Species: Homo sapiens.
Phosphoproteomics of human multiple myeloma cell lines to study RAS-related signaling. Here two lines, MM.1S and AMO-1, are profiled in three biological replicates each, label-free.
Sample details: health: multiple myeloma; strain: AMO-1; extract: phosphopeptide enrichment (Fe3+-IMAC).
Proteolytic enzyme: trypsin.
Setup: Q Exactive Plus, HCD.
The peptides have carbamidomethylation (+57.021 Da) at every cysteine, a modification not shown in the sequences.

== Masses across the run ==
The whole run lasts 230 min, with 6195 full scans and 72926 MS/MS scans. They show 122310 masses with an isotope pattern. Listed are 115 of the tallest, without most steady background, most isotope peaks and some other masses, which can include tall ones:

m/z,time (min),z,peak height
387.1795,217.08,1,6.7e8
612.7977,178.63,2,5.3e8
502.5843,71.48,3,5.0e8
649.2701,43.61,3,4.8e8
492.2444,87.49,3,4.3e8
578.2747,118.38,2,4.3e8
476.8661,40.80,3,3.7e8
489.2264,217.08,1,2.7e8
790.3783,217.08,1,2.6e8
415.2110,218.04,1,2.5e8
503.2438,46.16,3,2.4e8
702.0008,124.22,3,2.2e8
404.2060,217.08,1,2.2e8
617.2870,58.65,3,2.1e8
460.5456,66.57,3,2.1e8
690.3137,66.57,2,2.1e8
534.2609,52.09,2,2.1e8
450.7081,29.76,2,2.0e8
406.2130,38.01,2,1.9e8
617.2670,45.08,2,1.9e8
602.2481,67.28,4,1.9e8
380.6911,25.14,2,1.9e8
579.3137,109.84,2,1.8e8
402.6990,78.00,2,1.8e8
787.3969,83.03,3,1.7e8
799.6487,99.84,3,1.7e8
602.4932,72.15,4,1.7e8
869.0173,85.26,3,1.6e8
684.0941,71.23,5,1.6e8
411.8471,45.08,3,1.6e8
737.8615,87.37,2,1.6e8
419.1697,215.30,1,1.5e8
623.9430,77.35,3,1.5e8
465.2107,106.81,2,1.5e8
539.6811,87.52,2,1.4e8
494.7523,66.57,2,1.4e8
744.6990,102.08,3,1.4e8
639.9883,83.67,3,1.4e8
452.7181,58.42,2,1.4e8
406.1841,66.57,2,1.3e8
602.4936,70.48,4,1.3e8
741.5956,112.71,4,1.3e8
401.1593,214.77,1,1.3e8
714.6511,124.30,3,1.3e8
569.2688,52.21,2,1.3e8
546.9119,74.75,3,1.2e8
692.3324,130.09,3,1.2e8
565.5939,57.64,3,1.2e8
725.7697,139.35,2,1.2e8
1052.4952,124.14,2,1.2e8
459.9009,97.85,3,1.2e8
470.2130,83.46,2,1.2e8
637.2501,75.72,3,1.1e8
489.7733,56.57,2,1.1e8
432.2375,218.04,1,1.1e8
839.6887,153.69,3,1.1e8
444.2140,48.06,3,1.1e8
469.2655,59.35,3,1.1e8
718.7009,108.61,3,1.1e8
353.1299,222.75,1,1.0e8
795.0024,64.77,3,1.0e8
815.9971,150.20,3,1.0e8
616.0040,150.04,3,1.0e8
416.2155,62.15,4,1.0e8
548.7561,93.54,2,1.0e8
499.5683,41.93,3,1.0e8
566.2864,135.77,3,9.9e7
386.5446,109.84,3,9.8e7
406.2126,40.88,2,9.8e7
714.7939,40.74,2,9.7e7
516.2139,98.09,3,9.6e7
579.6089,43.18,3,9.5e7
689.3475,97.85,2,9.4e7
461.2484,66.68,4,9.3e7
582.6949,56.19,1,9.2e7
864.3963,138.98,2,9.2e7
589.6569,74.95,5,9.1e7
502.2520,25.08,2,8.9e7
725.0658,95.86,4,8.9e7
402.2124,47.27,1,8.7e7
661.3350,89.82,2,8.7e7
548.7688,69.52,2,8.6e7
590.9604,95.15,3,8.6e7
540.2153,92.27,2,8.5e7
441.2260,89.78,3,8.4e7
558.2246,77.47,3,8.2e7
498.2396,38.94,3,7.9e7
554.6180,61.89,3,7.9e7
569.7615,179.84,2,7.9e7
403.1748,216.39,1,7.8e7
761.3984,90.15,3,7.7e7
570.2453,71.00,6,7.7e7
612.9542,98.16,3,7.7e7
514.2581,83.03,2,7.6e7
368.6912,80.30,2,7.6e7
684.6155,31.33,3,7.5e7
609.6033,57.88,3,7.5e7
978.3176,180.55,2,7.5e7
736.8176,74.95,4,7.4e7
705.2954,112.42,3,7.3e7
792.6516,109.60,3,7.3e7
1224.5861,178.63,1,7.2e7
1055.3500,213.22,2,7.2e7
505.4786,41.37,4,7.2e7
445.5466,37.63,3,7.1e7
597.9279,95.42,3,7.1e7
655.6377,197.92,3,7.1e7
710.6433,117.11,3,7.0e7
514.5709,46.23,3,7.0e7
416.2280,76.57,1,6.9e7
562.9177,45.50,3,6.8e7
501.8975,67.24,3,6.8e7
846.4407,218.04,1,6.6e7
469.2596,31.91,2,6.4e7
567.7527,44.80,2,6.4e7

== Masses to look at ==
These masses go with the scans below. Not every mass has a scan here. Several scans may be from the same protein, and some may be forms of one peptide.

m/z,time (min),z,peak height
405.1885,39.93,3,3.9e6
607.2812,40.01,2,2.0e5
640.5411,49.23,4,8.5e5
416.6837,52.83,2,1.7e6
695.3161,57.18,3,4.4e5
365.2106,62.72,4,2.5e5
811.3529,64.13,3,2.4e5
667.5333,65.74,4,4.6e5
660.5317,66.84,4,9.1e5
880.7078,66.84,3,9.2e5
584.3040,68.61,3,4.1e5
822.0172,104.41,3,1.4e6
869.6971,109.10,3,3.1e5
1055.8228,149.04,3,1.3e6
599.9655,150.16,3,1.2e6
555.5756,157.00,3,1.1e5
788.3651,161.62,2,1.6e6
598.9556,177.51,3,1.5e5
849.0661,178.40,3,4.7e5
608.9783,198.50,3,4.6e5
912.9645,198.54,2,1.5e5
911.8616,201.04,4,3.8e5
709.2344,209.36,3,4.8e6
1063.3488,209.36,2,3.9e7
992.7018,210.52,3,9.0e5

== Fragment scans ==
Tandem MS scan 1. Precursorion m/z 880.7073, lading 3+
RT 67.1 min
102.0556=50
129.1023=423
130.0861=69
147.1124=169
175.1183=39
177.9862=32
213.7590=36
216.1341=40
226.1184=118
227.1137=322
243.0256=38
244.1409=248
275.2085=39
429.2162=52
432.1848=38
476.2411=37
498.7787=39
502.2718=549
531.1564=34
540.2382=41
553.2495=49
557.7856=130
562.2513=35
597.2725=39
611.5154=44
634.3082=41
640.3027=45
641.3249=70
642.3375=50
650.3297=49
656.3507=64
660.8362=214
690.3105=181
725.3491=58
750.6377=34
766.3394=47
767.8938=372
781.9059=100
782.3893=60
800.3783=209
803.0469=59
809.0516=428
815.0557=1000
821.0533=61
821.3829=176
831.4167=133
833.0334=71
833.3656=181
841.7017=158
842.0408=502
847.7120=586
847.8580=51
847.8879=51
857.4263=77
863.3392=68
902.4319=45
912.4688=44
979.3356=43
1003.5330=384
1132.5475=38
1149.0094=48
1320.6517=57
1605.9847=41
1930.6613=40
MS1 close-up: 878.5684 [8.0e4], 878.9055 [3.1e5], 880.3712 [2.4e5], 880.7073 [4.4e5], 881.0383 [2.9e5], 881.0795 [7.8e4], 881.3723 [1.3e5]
Best match: SRPTS[+79.9663]EGS[+79.9663]DIESTEPQKQCSKK isolated at M+1, 50% or SRPT[+79.9663]SEGS[+79.9663]DIESTEPQKQCSKK isolated at M+1, 40%
From: La-related protein 7 (LARP7, Q4G0J3)
What each peak is (first sequence):
mz,ion
847.71,p-H3PO4 3+
502.27,y8 2+
129.10,y1-H2O
1003.53,y8
227.11,b2-NH3
244.14,b2
660.84,y11 2+
147.11,y1
557.79,y9-H2O 2+
781.91,y13 2+
130.09,y1-NH3
725.35,y12 2+
1320.65,y11
102.06,imm E
650.33,y5
902.43,y16-H3PO4 2+
640.30,b6-H3PO4
979.34,b9-H3PO4
275.21,y2

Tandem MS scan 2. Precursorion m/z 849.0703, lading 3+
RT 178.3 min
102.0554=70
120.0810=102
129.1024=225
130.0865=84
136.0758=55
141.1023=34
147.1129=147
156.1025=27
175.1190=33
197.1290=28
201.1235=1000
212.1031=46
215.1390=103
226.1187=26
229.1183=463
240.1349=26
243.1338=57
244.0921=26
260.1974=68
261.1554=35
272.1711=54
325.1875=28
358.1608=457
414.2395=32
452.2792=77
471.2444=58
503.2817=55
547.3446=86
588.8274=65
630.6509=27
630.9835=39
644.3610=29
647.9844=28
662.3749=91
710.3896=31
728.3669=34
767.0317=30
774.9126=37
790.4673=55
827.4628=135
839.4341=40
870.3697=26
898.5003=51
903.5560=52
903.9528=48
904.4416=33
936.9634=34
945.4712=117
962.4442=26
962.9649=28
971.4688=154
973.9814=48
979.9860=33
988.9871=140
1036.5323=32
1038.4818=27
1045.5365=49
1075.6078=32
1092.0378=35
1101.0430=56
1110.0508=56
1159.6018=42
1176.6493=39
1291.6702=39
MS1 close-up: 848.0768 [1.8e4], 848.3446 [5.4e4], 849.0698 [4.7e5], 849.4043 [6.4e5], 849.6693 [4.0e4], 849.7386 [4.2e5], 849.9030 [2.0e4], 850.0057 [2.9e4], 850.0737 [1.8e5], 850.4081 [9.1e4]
Best match: DIEIST[+79.9663]EEEKDTGDLKDSSLLK, 80% or DIEIS[+79.9663]TEEEKDTGDLKDSSLLK, 5%
From: La-related protein 7 (LARP7, Q4G0J3)
What each peak is (first sequence):
mz,ion
201.12,a2
229.12,b2
358.16,b3
129.10,y1-H2O
147.11,y1
988.99,y18-H3PO4 2+
945.47,y17-H3PO4 2+
215.14,int IE-CO
662.37,y6
547.34,y5
130.09,y1-NH3
452.28,y8 2+
102.06,imm E
260.20,y2
588.83,y11 2+
471.24,b4
243.13,int IE
1110.05,y20-H3PO4 2+
790.47,y7
903.56,y8
1045.54,y19-H3PO4 2+
903.95,y16 2+
839.43,y15 2+
1291.67,y12
1176.65,y11
774.91,y14 2+
1075.61,y10
710.39,y13 2+
644.36,y6-H2O

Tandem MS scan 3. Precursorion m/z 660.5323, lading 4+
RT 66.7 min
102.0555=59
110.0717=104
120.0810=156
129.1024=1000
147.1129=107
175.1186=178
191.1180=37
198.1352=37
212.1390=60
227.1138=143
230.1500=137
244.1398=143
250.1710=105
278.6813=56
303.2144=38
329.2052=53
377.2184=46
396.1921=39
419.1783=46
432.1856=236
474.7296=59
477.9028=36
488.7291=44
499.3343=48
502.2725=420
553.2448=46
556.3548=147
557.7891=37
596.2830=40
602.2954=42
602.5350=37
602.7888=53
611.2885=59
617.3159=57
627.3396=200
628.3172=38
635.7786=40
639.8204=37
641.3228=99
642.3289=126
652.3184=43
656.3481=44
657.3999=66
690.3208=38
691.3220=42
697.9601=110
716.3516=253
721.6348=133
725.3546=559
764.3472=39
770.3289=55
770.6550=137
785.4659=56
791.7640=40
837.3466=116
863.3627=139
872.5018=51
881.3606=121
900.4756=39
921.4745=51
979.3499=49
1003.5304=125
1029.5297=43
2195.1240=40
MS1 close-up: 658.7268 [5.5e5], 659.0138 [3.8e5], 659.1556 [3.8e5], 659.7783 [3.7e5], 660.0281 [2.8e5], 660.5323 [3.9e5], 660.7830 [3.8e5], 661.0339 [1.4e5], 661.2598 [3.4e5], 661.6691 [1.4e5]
Best match: SRPTS[+79.9663]EGS[+79.9663]DIESTEPQKQCSKK, 35% or SRPT[+79.9663]SEGS[+79.9663]DIESTEPQKQCSKK, 25% or SRPT[+79.9663]S[+79.9663]EGSDIESTEPQKQCSKK, 15% or SRPTS[+79.9663]EGSDIES[+79.9663]TEPQKQCSKK, 5%
From: La-related protein 7 (LARP7, Q4G0J3), if the peptide is right
What each peak is (first sequence):
mz,ion
129.10,y1-H2O
725.35,y12 2+
502.27,y8 2+
716.35,y12-H2O 2+
227.11,b2-NH3
244.14,b2
1003.53,y8
147.11,y1
102.06,imm E
617.32,y10 2+
979.35,b9-H3PO4
652.32,y11-NH3 2+
557.79,y9-H2O 2+

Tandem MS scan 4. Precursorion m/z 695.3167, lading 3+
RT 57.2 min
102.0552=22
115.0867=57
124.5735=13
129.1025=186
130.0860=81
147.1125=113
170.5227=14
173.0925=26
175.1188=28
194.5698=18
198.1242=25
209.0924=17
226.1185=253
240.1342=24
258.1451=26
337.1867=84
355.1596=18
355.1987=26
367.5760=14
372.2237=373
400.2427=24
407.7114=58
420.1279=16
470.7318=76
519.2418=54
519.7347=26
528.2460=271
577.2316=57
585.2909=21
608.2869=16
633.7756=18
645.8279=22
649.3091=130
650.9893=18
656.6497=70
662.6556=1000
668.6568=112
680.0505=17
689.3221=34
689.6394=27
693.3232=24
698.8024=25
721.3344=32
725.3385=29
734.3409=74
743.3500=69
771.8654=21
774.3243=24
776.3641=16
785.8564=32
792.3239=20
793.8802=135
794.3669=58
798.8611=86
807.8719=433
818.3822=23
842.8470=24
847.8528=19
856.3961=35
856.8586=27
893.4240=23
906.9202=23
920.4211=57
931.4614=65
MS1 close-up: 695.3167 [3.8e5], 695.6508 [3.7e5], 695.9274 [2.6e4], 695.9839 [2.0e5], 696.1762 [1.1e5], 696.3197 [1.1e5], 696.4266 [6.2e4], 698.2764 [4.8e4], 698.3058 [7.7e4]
Best match: RSRPTSEGS[+79.9663]DIESTEPQK, 95%
From: La-related protein 7 (LARP7, Q4G0J3)
What each peak is:
mz,ion
662.66,p-H3PO4 3+
807.87,b15-H3PO4 2+
372.22,y3
528.25,b10-H3PO4 2+
226.12,int PQ
129.10,y1-H2O
649.31,b12-H3PO4 2+
147.11,y1
130.09,y1-NH3
470.73,b9-H3PO4 2+
743.35,b14-H3PO4 2+
931.46,y8
407.71,b7 2+
920.42,b17-H3PO4 2+
577.23,b10 2+
856.40,b16-H3PO4 2+
856.86,b15 2+
689.64,p-NH3 3+
258.15,y2-NH3
355.20,y3-NH3
198.12,int PQ-CO
400.24,b3
842.85,y15 2+
818.38,y7
102.06,imm E
585.29,y5-NH3
847.85,b15-H2O 2+
355.16,int EPQ
633.78,b11 2+

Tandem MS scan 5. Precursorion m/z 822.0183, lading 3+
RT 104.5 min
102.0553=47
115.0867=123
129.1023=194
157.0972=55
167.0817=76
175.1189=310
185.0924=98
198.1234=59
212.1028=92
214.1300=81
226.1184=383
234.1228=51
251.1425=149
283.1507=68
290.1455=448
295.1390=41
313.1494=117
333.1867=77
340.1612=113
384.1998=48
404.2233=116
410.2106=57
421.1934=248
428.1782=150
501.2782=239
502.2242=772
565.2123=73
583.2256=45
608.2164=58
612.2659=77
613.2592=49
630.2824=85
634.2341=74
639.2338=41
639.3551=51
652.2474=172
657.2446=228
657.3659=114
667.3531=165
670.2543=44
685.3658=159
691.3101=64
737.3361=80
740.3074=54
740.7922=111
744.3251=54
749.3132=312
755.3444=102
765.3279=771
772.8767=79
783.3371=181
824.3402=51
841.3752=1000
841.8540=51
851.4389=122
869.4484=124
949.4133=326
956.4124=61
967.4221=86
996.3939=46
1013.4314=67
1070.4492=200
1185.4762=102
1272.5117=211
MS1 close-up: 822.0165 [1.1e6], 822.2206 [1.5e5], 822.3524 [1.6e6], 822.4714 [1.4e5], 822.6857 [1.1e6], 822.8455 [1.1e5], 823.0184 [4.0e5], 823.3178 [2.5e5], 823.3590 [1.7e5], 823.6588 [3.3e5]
Best match: RGS[+79.9663]TTSIPSPQSDGGDPNQPDDR, 90% or RGST[+79.9663]TSIPSPQSDGGDPNQPDDR, 5%
From: Nucleotidyltransferase MB21D2 (MB21D2, Q8IYB1)
What each peak is (first sequence):
mz,ion
841.38,y7
502.22,y4
765.33,b7-H2O
290.15,y2
226.12,int PQ
949.41,b9-H2O
749.31,y14 2+
175.12,y1
421.19,y7 2+
1272.51,y12
1070.45,y10
783.34,b7
652.25,b6-H2O
685.37,b7-H3PO4
428.18,int PQSD
869.45,b9-H3PO4
313.15,int SPQ
340.16,int PNQ
740.79,y14-NH3 2+
1185.48,y11
755.34,a7
185.09,int PS
212.10,int PN
967.42,b9
630.28,y5
214.13,b2
612.27,y5-H2O
167.08,int PS-H2O
565.21,b5-H2O
283.15,b3-H3PO4
1013.43,y9
956.41,y8
198.12,int PQ-CO
157.10,int PS-CO
744.33,y6
740.31,y14-H2O 2+
613.26,y5-NH3
384.20,b4-H3PO4
996.39,y9-NH3
583.23,b5
670.25,b6
295.14,int SPQ-H2O

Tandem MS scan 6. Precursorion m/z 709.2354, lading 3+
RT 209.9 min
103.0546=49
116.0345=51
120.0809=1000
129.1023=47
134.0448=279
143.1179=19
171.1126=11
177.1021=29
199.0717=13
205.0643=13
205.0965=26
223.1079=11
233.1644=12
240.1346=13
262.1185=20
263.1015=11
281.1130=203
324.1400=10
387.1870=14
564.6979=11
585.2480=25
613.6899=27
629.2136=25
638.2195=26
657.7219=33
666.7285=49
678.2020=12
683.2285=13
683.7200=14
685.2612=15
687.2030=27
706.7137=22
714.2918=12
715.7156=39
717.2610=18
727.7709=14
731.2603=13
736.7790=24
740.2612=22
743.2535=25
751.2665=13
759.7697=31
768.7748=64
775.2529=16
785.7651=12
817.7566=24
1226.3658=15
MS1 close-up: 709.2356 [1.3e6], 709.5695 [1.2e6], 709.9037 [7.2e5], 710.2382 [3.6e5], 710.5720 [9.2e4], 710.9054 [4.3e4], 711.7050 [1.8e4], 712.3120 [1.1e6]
Best match: KEES[+79.9663]EES[+79.9663]DDDM[+15.9949]GFGLFD, 99%
From: Large ribosomal subunit protein P2 (RPLP2, P05387) (or a close relative)
What each peak is:
mz,ion
120.08,imm F
134.04,y1
281.11,y2
116.03,y1-H2O
715.72,b12-H3PO4 2+
177.10,int GF-CO
687.20,b11-H3PO4 2+
613.69,b10-H3PO4 2+
205.10,int GF
585.25,b5-H3PO4
817.76,b14-H3PO4 2+
262.12,int GFG
143.12,int GL-CO
1226.37,b10-H3PO4
387.19,b3
205.06,int M[+15.9949]G
683.23,b5
240.13,b2-H2O
714.29,b6-H3PO4
263.10,y2-H2O
171.11,int GL

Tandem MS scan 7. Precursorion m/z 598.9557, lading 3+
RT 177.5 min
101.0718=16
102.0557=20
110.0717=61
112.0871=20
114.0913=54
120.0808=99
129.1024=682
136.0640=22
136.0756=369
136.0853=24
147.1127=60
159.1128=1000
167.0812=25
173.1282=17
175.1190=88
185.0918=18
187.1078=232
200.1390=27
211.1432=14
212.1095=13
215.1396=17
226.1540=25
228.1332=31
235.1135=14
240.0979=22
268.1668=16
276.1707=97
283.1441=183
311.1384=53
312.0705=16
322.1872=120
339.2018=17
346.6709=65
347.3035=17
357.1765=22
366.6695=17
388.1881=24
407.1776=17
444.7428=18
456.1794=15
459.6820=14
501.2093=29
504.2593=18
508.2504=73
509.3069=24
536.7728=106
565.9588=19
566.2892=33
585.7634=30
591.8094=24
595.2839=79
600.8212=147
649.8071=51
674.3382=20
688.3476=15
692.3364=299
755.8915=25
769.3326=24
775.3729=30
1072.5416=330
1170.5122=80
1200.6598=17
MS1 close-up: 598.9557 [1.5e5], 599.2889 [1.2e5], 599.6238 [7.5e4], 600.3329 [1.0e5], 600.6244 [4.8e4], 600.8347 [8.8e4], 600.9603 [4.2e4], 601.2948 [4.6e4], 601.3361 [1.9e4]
Best match: SVYFKPSLT[+79.9663]PSGEFR, 95%
From: Nuclear pore complex protein Nup153 (NUP153, P49790)
What each peak is:
mz,ion
159.11,a2
136.08,imm Y
1072.54,y10-H3PO4
692.34,y6
187.11,b2
283.14,int YF-CO
600.82,y11-H3PO4 2+
322.19,y2
536.77,y10-H3PO4 2+
120.08,imm F
276.17,int FK
175.12,y1
1170.51,y10
595.28,y5
508.25,y4
346.67,y6 2+
311.14,int YF
649.81,y11 2+
566.29,p-H3PO4 3+
585.76,y10 2+
775.37,y7-H3PO4
226.15,int KP
755.89,y13-H3PO4 2+
167.08,int PS-H2O
388.19,y7-H3PO4 2+
112.09,imm R-NH3
102.06,imm E
185.09,int PS
688.35,b13-H3PO4 2+

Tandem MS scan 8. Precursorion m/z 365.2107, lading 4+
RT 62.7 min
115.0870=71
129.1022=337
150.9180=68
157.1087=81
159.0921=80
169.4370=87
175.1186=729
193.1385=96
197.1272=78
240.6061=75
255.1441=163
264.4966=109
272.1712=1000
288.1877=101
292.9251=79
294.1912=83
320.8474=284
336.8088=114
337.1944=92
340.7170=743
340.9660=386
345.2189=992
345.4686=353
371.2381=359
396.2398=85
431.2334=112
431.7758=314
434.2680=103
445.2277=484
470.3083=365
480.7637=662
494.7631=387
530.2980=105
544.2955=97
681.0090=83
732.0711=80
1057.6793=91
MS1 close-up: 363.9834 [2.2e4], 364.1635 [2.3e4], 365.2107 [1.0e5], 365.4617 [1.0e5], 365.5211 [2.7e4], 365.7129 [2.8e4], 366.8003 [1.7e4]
Best match: RRS[+79.9663]VRPGVVVPR, 99%
From: Ankyrin repeat domain-containing protein 33B (ANKRD33B, A6NCL7)
What each peak is:
mz,ion
272.17,y2
340.72,p-H3PO4 4+
175.12,y1
445.23,b7 2+
494.76,b8 2+
340.97,p-H3PO4 4+ iso1
470.31,y4
371.24,y3
255.14,y2-NH3
544.30,b9 2+
396.24,b7-H3PO4 2+
157.11,b2 2+
197.13,int VP
240.61,b3 2+

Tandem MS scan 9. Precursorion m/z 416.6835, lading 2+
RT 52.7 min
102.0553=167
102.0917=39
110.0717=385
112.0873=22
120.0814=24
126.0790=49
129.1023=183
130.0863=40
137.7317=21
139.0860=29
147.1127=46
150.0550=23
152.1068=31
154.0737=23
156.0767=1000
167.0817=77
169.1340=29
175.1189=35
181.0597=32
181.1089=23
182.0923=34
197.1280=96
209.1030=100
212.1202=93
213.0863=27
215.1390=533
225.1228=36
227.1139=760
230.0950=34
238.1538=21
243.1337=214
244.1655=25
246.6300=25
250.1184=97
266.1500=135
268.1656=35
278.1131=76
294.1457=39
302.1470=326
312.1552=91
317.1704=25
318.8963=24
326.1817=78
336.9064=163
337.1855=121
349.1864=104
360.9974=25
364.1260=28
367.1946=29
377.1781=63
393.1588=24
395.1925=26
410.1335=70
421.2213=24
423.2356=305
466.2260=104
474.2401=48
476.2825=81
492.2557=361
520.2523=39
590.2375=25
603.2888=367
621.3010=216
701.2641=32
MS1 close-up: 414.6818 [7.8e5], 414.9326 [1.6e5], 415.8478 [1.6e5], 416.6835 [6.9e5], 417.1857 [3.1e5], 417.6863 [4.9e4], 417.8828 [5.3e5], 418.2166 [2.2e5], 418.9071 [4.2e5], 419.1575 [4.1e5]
Best match: LES[+79.9663]PVAH, 99%
From: E3 ubiquitin-protein ligase synoviolin (SYVN1, Q86TM6)
What each peak is:
mz,ion
156.08,y1
227.11,y2
215.14,a2
110.07,imm H
492.26,y5-H3PO4
423.24,y4
621.30,y6-H3PO4
243.13,b2
102.06,imm E
209.10,y2-H2O
197.13,int PV
212.12,y4 2+
312.16,b3-H3PO4
326.18,y3
410.13,b3
225.12,b2-H2O
268.17,int PVA
701.26,y6-H2O
169.13,int PV-CO
364.13,int S[+79.9663]PV
590.24,y5
246.63,y5-H3PO4 2+

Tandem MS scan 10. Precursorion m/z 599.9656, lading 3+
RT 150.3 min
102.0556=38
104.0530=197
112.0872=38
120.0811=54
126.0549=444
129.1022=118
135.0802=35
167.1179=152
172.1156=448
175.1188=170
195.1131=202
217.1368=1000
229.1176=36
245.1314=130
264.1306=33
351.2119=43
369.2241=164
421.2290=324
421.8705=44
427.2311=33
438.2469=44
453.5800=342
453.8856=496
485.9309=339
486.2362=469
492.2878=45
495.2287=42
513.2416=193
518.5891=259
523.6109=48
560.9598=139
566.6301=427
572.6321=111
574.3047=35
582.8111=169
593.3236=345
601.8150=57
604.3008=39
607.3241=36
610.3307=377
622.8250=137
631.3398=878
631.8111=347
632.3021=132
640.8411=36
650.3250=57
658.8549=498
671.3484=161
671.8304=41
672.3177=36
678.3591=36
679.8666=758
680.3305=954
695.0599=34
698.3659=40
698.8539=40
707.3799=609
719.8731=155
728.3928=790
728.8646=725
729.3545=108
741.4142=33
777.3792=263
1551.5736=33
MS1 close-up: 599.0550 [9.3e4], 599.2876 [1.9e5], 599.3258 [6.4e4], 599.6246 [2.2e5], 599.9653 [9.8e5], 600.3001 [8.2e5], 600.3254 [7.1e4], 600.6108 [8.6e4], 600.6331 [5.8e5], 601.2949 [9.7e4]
Best match: MLPPPPMWRRS[+79.9663]PPR, 99%
From: RNA-binding protein with serine-rich domain 1 (RNPS1, Q15287)
What each peak is:
mz,ion
217.14,a2
680.33,y10 2+
631.34,y10-H3PO4 2+
728.39,y12-H3PO4 2+
679.87,y11-H3PO4 2+
728.86,y11 2+
486.24,y11 3+
631.81,y9 2+
421.23,b4-H2O
777.38,y12 2+
518.59,y12 3+
195.11,int PP
104.05,imm M
175.12,y1
582.81,y9-H3PO4 2+
369.22,y3
167.12,int PP-CO
622.83,b10-H2O 2+
245.13,b2
438.25,y4-H3PO4
351.21,y3-H2O
112.09,imm R-NH3

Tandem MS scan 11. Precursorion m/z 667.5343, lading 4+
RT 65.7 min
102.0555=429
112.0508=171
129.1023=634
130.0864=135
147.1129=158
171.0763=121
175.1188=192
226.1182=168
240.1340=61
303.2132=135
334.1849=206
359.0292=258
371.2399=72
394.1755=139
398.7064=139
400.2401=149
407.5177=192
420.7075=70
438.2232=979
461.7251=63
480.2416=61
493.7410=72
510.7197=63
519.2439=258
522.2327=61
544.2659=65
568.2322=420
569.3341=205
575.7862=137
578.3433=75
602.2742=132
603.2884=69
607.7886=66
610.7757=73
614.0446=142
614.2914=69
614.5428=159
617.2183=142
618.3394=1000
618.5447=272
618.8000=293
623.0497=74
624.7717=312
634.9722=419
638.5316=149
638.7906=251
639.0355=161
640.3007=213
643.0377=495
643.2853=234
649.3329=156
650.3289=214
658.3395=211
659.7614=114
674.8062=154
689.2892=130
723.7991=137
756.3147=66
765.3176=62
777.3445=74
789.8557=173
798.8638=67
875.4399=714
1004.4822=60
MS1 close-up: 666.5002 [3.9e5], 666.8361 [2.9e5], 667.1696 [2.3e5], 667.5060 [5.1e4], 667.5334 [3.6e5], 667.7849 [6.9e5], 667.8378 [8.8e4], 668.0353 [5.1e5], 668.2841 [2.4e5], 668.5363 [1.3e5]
Best match: RSRPTS[+79.9663]EGS[+79.9663]DIESTEPQKQCSK, 65% or RSRPT[+79.9663]SEGS[+79.9663]DIESTEPQKQCSK, 30%
From: La-related protein 7 (LARP7, Q4G0J3)
What each peak is (first sequence):
mz,ion
438.22,y7 2+
875.44,y7
129.10,y1-H2O
643.04,p-H3PO4 4+
102.06,imm E
568.23,b10-H3PO4 2+
624.77,b11-H3PO4 2+
643.29,p-H3PO4 4+ iso1
650.33,y5
334.18,b6-H3PO4 2+
147.11,y1
400.24,b3
617.22,b10 2+
394.18,y3
398.71,b7-H3PO4 2+
130.09,y1-NH3
689.29,b12-H3PO4 2+
493.74,y8-H2O 2+
544.27,y9-H2O 2+
510.72,b9-H3PO4 2+
522.23,y4
1004.48,y8

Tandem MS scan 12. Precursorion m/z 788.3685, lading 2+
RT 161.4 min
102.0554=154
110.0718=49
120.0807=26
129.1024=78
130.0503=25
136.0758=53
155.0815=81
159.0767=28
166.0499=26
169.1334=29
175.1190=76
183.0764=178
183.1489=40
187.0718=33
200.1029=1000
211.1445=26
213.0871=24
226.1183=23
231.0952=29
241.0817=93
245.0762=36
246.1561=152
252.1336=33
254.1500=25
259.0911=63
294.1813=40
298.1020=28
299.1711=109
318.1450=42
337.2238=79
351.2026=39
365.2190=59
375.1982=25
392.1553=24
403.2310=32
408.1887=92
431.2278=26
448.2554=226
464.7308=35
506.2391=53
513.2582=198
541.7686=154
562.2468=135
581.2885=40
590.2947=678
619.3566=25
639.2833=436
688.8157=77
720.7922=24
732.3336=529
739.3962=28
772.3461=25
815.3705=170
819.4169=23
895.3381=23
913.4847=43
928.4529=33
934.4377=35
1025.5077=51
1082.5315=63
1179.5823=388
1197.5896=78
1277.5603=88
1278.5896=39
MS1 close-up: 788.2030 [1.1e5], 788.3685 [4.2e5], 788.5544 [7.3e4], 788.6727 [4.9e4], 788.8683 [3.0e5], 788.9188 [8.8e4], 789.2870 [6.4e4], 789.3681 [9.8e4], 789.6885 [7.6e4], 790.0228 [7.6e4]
Best match: AQVPGPLT[+79.9663]PEMEAR, 99%
From: tRNA endonuclease ANKZF1 (ANKZF1, Q9H8Y5)
What each peak is:
mz,ion
200.10,b2
590.29,y11-H3PO4 2+
732.33,y6
639.28,y11 2+
1179.58,y11-H3PO4
513.26,y9-H3PO4 2+
183.08,b2-NH3
815.37,y7-H3PO4
102.06,imm E
541.77,y10-H3PO4 2+
246.16,y2
562.25,y9 2+
299.17,b3
408.19,y7-H3PO4 2+
1277.56,y11
155.08,int PG
688.82,y12 2+
175.12,y1
1082.53,y10-H3PO4
365.22,int PGPL
506.24,y4
1025.51,y9-H3PO4
183.15,int PL-CO
351.20,int VPGP
464.73,y8-H3PO4 2+
252.13,int PGP
928.45,y8-H3PO4
211.14,int PL
375.20,y3
254.15,int VPG
392.16,int PLT[+79.9663]
895.34,y7-H2O

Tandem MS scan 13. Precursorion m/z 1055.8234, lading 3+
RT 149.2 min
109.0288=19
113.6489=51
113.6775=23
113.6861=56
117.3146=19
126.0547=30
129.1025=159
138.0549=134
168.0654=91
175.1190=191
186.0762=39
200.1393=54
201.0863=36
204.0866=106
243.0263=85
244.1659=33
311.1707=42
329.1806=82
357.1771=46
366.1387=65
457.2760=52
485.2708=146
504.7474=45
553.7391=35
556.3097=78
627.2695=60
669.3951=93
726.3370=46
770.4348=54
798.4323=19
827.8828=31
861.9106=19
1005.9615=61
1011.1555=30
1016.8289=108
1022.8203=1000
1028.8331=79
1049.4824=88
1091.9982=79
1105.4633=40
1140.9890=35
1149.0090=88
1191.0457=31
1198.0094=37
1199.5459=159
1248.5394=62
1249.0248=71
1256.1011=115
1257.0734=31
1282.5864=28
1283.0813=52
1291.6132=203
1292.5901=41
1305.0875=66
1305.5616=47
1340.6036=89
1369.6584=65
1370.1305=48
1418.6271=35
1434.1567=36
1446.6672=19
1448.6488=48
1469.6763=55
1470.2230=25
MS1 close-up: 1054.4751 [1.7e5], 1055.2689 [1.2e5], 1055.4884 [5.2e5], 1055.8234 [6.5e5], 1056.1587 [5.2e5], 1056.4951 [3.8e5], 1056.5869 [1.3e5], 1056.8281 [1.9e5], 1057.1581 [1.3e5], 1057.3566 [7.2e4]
Best match: KAEGVALTNATGAVESTSQAGDRGS[+79.9663]VSSYDR isolated at M+1, 90%
From: Protein kinase C and casein kinase substrate in neurons protein 1 (PACSIN1, Q9BY11)
What each peak is:
mz,ion
1022.82,p-H3PO4 3+
1291.61,y26-H3PO4 2+
175.12,y1
1199.55,y24-H3PO4 2+
485.27,b5
1256.10,y25-H3PO4 2+
669.40,b7
1340.60,y26 2+
1149.01,y23-H3PO4 2+
1049.48,p-H2O 3+
329.18,b3
1092.00,y22-H3PO4 2+
556.31,b6
1305.09,y25 2+
1369.66,y28-H3PO4 2+
1248.54,y24 2+
1005.96,y20-H3PO4 2+
627.27,y5
1469.68,y30-H3PO4 2+
770.43,b8
200.14,b2
457.28,a5
357.18,int AEGV
726.34,y6
504.75,y9-H3PO4 2+
311.17,b3-H2O
1105.46,y21 2+
1198.01,y23 2+
1434.16,y29-H3PO4 2+
201.09,int AE
553.74,y9 2+
1140.99,y22 2+
1418.63,y28 2+
827.88,y16-H3PO4 2+
1446.67,b30-H3PO4 2+

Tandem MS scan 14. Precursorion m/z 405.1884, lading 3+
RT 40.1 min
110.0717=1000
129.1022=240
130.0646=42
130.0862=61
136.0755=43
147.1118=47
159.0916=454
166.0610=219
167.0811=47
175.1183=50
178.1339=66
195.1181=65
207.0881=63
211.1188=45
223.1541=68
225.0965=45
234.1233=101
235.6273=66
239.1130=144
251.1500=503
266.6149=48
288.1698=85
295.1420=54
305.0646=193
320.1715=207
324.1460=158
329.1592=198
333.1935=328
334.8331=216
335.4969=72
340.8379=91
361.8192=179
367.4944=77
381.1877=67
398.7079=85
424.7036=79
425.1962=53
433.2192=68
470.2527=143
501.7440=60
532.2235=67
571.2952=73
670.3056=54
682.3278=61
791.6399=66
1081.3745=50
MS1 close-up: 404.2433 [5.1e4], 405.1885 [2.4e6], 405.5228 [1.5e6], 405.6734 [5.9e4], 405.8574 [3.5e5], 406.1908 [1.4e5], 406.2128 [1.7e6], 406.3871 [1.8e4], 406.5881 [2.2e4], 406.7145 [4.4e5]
Best match: LHS[+79.9663]PQTHWK, 99%
From: tRNA endonuclease ANKZF1 (ANKZF1, Q9H8Y5)
What each peak is:
mz,ion
110.07,imm H
251.15,b2
159.09,imm W
333.19,y2
129.10,y1-H2O
320.17,b3-H3PO4
305.06,int HS[+79.9663]
324.15,int HW
239.11,int TH
470.25,y3
398.71,y6 2+
367.49,y8 3+
571.30,y4
223.15,a2
433.22,y7-H3PO4 2+
235.63,y3 2+
682.33,y5-NH3
130.09,y1-NH3
501.74,y8-H3PO4 2+
147.11,y1
211.12,int TH-CO

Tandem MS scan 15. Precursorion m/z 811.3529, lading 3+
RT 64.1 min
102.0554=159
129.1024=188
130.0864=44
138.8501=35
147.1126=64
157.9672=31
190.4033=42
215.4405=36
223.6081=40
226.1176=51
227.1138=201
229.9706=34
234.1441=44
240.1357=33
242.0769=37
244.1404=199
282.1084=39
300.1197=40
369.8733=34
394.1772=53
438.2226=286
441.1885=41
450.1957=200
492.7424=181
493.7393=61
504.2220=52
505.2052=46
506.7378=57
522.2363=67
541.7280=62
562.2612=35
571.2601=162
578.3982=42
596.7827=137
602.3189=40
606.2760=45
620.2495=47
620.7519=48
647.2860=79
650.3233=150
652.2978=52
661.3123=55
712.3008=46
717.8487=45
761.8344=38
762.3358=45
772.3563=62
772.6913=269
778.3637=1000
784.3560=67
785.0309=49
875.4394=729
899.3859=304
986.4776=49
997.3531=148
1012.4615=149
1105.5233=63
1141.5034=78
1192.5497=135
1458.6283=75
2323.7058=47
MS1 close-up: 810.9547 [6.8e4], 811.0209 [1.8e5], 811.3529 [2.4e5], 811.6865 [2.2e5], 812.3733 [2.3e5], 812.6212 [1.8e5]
Best match: SRPTS[+79.9663]EGSDIESTEPQKQCSK isolated at M+1, 45% or SRPTSEGS[+79.9663]DIESTEPQKQCSK isolated at M+1, 30% or SRPT[+79.9663]SEGSDIESTEPQKQCSK isolated at M+1, 25%
From: La-related protein 7 (LARP7, Q4G0J3)
What each peak is (first sequence):
mz,ion
778.36,p-H3PO4 3+
875.44,y7
899.39,b9-H3PO4
438.22,y7 2+
227.11,b2-NH3
450.20,b9-H3PO4 2+
244.14,b2
129.10,y1-H2O
571.26,b11-H3PO4 2+
102.06,imm E
650.32,y5
1012.46,b10-H3PO4
997.35,b9
596.78,y10 2+
1192.55,y10
1141.50,b11-H3PO4
1458.63,b14-H3PO4
522.24,y4
784.36,b8-H3PO4
147.11,y1
1105.52,y9
493.74,y8-H2O 2+
506.74,b10-H3PO4 2+
661.31,y11 2+
394.18,y3
652.30,y11-H2O 2+
504.22,y4-H2O
226.12,int PQ
986.48,y8-H2O
620.75,b11 2+ iso1
620.25,b11 2+
505.21,y4-NH3
717.85,y12 2+
234.14,y2
130.09,y1-NH3

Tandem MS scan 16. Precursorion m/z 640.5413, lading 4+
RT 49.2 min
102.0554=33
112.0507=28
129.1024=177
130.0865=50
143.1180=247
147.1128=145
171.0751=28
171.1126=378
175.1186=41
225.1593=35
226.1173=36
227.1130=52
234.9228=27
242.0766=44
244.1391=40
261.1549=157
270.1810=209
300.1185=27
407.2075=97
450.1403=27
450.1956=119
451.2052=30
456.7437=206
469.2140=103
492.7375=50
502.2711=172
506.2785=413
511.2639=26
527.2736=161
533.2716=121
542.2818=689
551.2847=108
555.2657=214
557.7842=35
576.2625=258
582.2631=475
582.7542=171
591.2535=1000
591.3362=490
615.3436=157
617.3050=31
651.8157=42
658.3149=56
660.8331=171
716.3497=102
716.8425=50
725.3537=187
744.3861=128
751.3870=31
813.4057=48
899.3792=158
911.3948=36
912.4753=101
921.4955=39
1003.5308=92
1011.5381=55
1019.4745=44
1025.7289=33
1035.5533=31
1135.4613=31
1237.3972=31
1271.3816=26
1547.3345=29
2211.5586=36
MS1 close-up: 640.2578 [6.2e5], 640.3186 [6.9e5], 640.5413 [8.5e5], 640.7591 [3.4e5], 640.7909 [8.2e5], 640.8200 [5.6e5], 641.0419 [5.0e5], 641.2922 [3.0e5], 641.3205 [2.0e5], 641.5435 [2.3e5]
Best match: SRPTSEGS[+79.9663]DIESTEPQKQCSKK, 80% or SRPT[+79.9663]SEGSDIESTEPQKQCSKK, 5%
From: La-related protein 7 (LARP7, Q4G0J3)
What each peak is (first sequence):
mz,ion
725.35,y12 2+
129.10,y1-H2O
502.27,y8 2+
660.83,y11 2+
899.38,b9-H3PO4
147.11,y1
450.20,b9-H3PO4 2+
716.35,y12-H2O 2+
1003.53,y8
658.31,b6
227.11,b2-NH3
130.09,y1-NH3
716.84,y12-NH3 2+
244.14,b2
557.78,y9-H2O 2+
102.06,imm E
511.26,b5-H2O

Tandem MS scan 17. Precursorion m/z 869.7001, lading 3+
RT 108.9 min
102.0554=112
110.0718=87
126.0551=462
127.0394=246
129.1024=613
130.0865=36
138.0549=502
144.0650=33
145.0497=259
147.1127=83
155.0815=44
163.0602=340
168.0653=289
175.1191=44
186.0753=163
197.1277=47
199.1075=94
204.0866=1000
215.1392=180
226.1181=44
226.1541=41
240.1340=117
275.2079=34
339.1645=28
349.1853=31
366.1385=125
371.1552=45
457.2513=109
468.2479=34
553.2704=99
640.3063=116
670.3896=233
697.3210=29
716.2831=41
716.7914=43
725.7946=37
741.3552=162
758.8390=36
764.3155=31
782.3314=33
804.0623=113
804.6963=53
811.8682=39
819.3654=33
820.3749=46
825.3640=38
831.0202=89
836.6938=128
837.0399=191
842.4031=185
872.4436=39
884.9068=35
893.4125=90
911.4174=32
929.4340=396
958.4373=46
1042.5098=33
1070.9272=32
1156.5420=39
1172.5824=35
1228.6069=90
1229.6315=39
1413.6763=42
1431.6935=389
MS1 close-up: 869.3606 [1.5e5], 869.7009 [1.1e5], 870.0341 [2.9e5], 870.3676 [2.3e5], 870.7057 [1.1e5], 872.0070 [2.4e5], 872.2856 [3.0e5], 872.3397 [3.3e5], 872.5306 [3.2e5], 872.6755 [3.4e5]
Best match: EIKDS[+79.9663]TSQHDDDNISTTSGFSSR, 45% or EIKDSTS[+79.9663]QHDDDNISTTSGFSSR, 25% or EIKDST[+79.9663]SQHDDDNISTTSGFSSR, 15%
From: Nuclear pore complex protein Nup153 (NUP153, P49790)
What each peak is (first sequence):
mz,ion
929.43,y9
837.04,p-H3PO4 3+
842.40,y8
215.14,a2
741.36,y7
640.31,y6
102.06,a1
553.27,y5
110.07,imm H
175.12,y1
468.25,b4-H2O
1042.51,y10
911.42,y9-H2O
349.19,y3

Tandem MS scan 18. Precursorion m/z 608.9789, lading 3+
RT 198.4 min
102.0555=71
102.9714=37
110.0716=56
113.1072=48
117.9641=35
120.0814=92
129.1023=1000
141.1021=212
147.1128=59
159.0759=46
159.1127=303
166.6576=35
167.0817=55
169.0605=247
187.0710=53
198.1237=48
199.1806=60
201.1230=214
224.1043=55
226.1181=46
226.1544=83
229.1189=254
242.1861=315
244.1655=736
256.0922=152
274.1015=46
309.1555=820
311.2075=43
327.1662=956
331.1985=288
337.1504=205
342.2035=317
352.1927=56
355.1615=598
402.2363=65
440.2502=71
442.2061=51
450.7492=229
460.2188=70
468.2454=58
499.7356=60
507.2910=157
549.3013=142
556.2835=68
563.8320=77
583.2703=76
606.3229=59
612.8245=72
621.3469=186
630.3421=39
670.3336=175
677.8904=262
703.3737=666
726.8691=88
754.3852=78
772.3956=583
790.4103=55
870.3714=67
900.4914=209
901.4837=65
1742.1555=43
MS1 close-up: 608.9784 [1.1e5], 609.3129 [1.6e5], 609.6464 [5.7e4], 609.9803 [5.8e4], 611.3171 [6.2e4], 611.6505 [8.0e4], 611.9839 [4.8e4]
Best match: EGSVLDILKS[+79.9663]PGFASPK, 99%
From: Nuclear pore complex protein Nup153 (NUP153, P49790)
What each peak is:
mz,ion
129.10,y1-H2O
244.17,y2
703.37,y7
355.16,b4-H2O
772.40,y8-H3PO4
342.20,int LDI
242.19,int LK
331.20,y3
677.89,y13-H3PO4 2+
229.12,int LD
169.06,b2-H2O
450.75,y9-H3PO4 2+
201.12,int LD-CO
900.49,y9-H3PO4
621.35,y12-H3PO4 2+
670.33,y12 2+
507.29,y10-H3PO4 2+
256.09,b3-H2O
549.30,y5
120.08,imm F
726.87,y13 2+
226.15,y2-H2O
563.83,y11-H3PO4 2+
583.27,b6-H2O
612.82,y11 2+
102.06,a1
460.22,int PGFAS
556.28,y10 2+
870.37,y8
402.24,y4
499.74,y9 2+
147.11,y1
606.32,y6
468.25,b5-H2O
352.19,y7 2+
187.07,b2
159.08,a2
274.10,b3

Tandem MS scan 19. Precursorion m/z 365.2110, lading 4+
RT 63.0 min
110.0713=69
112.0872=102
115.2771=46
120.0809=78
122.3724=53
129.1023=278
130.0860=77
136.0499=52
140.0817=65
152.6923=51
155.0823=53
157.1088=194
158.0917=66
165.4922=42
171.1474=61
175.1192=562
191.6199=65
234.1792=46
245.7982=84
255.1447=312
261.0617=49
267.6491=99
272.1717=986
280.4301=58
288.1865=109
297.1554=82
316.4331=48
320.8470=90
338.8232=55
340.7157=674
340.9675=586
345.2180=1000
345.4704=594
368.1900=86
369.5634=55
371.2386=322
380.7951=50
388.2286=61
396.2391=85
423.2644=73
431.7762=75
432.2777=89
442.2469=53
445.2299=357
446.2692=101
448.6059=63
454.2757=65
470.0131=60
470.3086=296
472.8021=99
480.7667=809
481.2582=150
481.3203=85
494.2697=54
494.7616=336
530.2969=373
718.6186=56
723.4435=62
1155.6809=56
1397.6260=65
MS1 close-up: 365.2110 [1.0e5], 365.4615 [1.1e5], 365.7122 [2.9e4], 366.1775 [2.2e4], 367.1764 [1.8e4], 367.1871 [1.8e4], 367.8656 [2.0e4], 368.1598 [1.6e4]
The same precursor as scan 8 and at about the same time. The peaks in common include scan 8's b2 2+, b7 2+, b8 2+, y1, y2, y3 and y4.
Best match: RRS[+79.9663]VRPGVVVPR, 99%
From: Ankyrin repeat domain-containing protein 33B (ANKRD33B, A6NCL7)
What each peak is:
mz,ion
272.17,y2
340.72,p-H3PO4 4+
340.97,p-H3PO4 4+ iso1
175.12,y1
445.23,b7 2+
494.76,b8 2+
371.24,y3
255.14,y2-NH3
470.31,y4
157.11,b2 2+
112.09,imm R-NH3
368.19,b5 2+
396.24,b7-H3PO4 2+
245.80,b5 3+
297.16,b7 3+
158.09,y1-NH3
191.62,b3-H3PO4 2+
723.44,y7
155.08,int PG

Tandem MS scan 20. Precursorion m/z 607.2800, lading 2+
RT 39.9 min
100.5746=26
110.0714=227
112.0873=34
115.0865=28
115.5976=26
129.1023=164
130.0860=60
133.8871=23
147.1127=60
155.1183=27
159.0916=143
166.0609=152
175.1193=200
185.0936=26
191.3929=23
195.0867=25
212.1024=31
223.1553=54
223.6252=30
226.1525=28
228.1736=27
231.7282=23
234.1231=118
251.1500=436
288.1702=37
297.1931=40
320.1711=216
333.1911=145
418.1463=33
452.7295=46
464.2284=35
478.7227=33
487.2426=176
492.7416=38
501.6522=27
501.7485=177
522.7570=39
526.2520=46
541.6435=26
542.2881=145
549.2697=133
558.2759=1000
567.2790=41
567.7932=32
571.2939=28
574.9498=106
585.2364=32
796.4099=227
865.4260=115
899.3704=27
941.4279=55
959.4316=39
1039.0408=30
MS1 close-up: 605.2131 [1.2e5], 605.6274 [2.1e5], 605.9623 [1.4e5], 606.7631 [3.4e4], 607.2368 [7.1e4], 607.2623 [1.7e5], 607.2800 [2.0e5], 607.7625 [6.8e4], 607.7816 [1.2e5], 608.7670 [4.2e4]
Same neutral mass as scan 14, in a different charge state and at about the same time. The peaks in common include that scan's b2, y1, y2 and y4.
Best match: LHS[+79.9663]PQTHWK, 99%
From: tRNA endonuclease ANKZF1 (ANKZF1, Q9H8Y5)
What each peak is:
mz,ion
251.15,b2
110.07,imm H
796.41,y6
320.17,b3-H3PO4
501.75,y8-H3PO4 2+
129.10,y1-H2O
333.19,y2
159.09,imm W
865.43,y7-H3PO4
147.11,y1
130.09,y1-NH3
223.16,a2
418.15,b3
571.29,y4

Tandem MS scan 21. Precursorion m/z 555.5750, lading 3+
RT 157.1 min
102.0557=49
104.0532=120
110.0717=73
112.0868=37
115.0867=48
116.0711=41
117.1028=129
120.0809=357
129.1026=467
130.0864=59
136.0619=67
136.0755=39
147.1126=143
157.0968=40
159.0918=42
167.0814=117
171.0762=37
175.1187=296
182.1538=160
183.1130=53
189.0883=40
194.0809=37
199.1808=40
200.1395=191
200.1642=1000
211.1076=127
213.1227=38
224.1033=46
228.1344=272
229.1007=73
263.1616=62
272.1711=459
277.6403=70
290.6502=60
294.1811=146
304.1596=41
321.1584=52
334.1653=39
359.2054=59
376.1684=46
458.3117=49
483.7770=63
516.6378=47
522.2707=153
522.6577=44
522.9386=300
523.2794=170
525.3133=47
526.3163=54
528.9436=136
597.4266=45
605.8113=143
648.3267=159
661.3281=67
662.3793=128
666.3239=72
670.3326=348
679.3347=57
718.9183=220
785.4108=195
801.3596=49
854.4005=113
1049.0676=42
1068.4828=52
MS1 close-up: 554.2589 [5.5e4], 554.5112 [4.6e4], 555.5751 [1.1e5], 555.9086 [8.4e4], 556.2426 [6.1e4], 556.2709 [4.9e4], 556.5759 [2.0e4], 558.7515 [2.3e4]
Best match: VQMTS[+79.9663]PSSTGSPMFK, 65% or VQMTSPS[+79.9663]STGSPMFK, 10% or VQMT[+79.9663]SPSSTGSPMFK, 10%
From: Nuclear pore complex protein Nup153 (NUP153, P49790)
What each peak is (first sequence):
mz,ion
129.10,y1-H2O
120.08,imm F
228.13,b2
200.14,a2
648.33,y6-H2O
522.27,y4
294.18,y2
147.11,y1
211.11,b2-NH3
104.05,imm M
854.40,y8
666.32,y6
130.09,y1-NH3
376.17,int PMF

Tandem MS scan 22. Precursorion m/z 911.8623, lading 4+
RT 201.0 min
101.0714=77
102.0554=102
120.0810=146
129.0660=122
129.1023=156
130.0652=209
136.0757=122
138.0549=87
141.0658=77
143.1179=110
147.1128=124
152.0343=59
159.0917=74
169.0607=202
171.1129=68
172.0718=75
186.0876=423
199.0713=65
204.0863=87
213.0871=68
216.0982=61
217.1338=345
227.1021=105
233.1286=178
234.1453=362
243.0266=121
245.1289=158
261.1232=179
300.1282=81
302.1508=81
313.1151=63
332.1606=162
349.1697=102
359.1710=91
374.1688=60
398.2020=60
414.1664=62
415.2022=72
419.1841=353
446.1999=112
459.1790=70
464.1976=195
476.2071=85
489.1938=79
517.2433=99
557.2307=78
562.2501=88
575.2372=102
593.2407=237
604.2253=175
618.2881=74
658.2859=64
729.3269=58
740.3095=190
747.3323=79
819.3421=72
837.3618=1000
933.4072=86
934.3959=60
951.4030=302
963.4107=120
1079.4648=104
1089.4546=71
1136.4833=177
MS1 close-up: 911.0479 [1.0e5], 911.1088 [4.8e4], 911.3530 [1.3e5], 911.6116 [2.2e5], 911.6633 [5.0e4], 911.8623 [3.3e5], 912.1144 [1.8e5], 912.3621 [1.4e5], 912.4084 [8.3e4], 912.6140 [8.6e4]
Best match: GQPYATEWSDDES[+79.9663]GNPFGGSETNGGANPFEDDSK isolated at M+2, 55% or GQPYATEWS[+79.9663]DDESGNPFGGSETNGGANPFEDDSK isolated at M+2, 35%
From: Protein kinase C and casein kinase substrate in neurons protein 1 (PACSIN1, Q9BY11)
What each peak is (first sequence):
mz,ion
837.36,y7
186.09,b2
234.15,y2
419.18,y7 2+
217.13,int PF-CO
951.40,y8
593.24,y5
169.06,b2-NH3
464.20,y4
740.31,y6
261.12,int PY
233.13,int PY-CO
1136.48,y11
604.23,int PFEDD
332.16,int PYA
245.13,int PF
129.10,y1-H2O
120.08,imm F
147.11,y1
129.07,int GA
136.08,imm Y
963.41,y19 2+
446.20,b4
1079.46,y10
575.24,y5-H2O
349.17,y3
102.06,imm E
517.24,b5
359.17,int NPF
562.25,int PYATE
933.41,b8
476.21,y8 2+
302.15,int PFG
300.13,int NGGA
747.33,b7
101.07,imm Q
172.07,int GN
618.29,b6
159.09,imm W
819.34,y7-H2O
216.10,int TN
374.17,int PFE
729.33,b7-H2O

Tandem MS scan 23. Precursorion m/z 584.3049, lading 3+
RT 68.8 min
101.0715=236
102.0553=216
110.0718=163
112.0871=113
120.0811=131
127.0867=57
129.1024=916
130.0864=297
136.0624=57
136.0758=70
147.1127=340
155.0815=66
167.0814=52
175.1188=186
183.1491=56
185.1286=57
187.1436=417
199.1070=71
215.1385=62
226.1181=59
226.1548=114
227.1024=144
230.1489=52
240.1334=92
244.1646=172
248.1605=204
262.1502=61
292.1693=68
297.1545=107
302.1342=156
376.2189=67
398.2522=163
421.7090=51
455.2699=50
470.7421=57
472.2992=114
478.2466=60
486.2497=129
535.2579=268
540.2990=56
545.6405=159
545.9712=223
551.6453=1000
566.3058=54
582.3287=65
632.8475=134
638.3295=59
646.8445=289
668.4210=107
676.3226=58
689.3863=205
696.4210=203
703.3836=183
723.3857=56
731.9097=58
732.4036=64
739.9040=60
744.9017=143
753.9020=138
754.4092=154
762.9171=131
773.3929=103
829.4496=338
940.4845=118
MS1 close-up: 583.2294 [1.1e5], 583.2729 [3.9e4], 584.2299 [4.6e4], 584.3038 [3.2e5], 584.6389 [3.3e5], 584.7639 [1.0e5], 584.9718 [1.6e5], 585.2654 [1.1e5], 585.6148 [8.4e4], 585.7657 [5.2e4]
Best match: RLQGQLQGGS[+79.9663]REITK, 99%
From: Conserved oligomeric Golgi complex subunit 5 (COG5, Q9UP83)
What each peak is:
mz,ion
551.65,p-H3PO4 3+
129.10,y1-H2O
147.11,y1
829.45,y8-H3PO4
130.09,y1-NH3
646.84,b12-H3PO4 2+
101.07,imm Q
102.06,imm E
248.16,y2
696.42,b6
703.38,b13-H3PO4 2+
398.25,b3
754.41,b14-H3PO4 2+ iso1
753.90,b14-H3PO4 2+
112.09,imm R-NH3
668.42,a6
292.17,b5 2+
582.33,b11-H3PO4 2+
127.09,b2-NH3 2+
566.31,b5-NH3
230.15,y2-H2O
455.27,b4

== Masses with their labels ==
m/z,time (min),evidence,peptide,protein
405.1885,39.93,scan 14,LHS[+79.9663]PQTHWK,ANKZF1
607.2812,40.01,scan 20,LHS[+79.9663]PQTHWK,ANKZF1
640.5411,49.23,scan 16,SRPTSEGS[+79.9663]DIESTEPQKQCSKK (site uncertain),LARP7
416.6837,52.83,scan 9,LES[+79.9663]PVAH,SYVN1
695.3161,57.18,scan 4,RSRPTSEGS[+79.9663]DIESTEPQK,LARP7
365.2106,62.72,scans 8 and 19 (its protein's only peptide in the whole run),RRS[+79.9663]VRPGVVVPR,ANKRD33B (rests on one peptide)
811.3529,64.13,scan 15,SRPTS[+79.9663]EGSDIESTEPQKQCSK isolated at M+1 (site uncertain),LARP7
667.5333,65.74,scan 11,RSRPTS[+79.9663]EGS[+79.9663]DIESTEPQKQCSK (site uncertain),LARP7
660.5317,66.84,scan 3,SRPTS[+79.9663]EGS[+79.9663]DIESTEPQKQCSKK (only a guess),"LARP7, if the peptide is right"
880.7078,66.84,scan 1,SRPTS[+79.9663]EGS[+79.9663]DIESTEPQKQCSKK isolated at M+1 (site uncertain),LARP7
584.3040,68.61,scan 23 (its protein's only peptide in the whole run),RLQGQLQGGS[+79.9663]REITK,COG5 (rests on one peptide)
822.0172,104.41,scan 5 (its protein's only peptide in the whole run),RGS[+79.9663]TTSIPSPQSDGGDPNQPDDR (site uncertain),MB21D2 (rests on one peptide)
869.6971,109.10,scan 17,EIKDS[+79.9663]TSQHDDDNISTTSGFSSR (site uncertain),NUP153
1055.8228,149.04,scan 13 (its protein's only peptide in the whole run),KAEGVALTNATGAVESTSQAGDRGS[+79.9663]VSSYDR isolated at M+1,PACSIN1 (rests on one peptide)
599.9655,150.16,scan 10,MLPPPPMWRRS[+79.9663]PPR,RNPS1
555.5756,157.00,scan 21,VQMTS[+79.9663]PSSTGSPMFK (site uncertain),NUP153
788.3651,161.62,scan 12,AQVPGPLT[+79.9663]PEMEAR,ANKZF1
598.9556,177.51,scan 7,SVYFKPSLT[+79.9663]PSGEFR,NUP153
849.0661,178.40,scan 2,DIEIST[+79.9663]EEEKDTGDLKDSSLLK (site uncertain),LARP7
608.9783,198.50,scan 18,EGSVLDILKS[+79.9663]PGFASPK,NUP153
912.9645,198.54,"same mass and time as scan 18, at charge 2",EGSVLDILKS[+79.9663]PGFASPK,NUP153
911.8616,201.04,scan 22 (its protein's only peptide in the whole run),GQPYATEWSDDES[+79.9663]GNPFGGSETNGGANPFEDDSK isolated at M+2 (site uncertain),PACSIN1 (rests on one peptide)
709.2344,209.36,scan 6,KEES[+79.9663]EES[+79.9663]DDDM[+15.9949]GFGLFD,RPLP2 (or a close relative)
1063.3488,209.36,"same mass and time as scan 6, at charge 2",KEES[+79.9663]EES[+79.9663]DDDM[+15.9949]GFGLFD,RPLP2 (or a close relative)
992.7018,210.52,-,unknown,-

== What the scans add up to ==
- Scans 1, 2, 4, 11, 15 and 16: 5 peptides of La-related protein 7 (LARP7, Q4G0J3). These scans cover residues 253-275 and 333-354 of its 582 residues. Scan 3 may belong here too.
- Scans 7, 17, 18 and 21: 4 peptides of Nuclear pore complex protein Nup153 (NUP153, P49790). These scans cover residues 168-190, 380-394, 512-526 and 605-621 of its 1475 residues.
- Scans 12, 14 and 20: 2 peptides of tRNA endonuclease ANKZF1 (ANKZF1, Q9H8Y5). These scans cover residues 359-367 and 600-613 of its 726 residues.
- Scans 13 and 22: 2 peptides of Protein kinase C and casein kinase substrate in neurons protein 1 (PACSIN1, Q9BY11). These scans cover residues 322-386 of its 444 residues.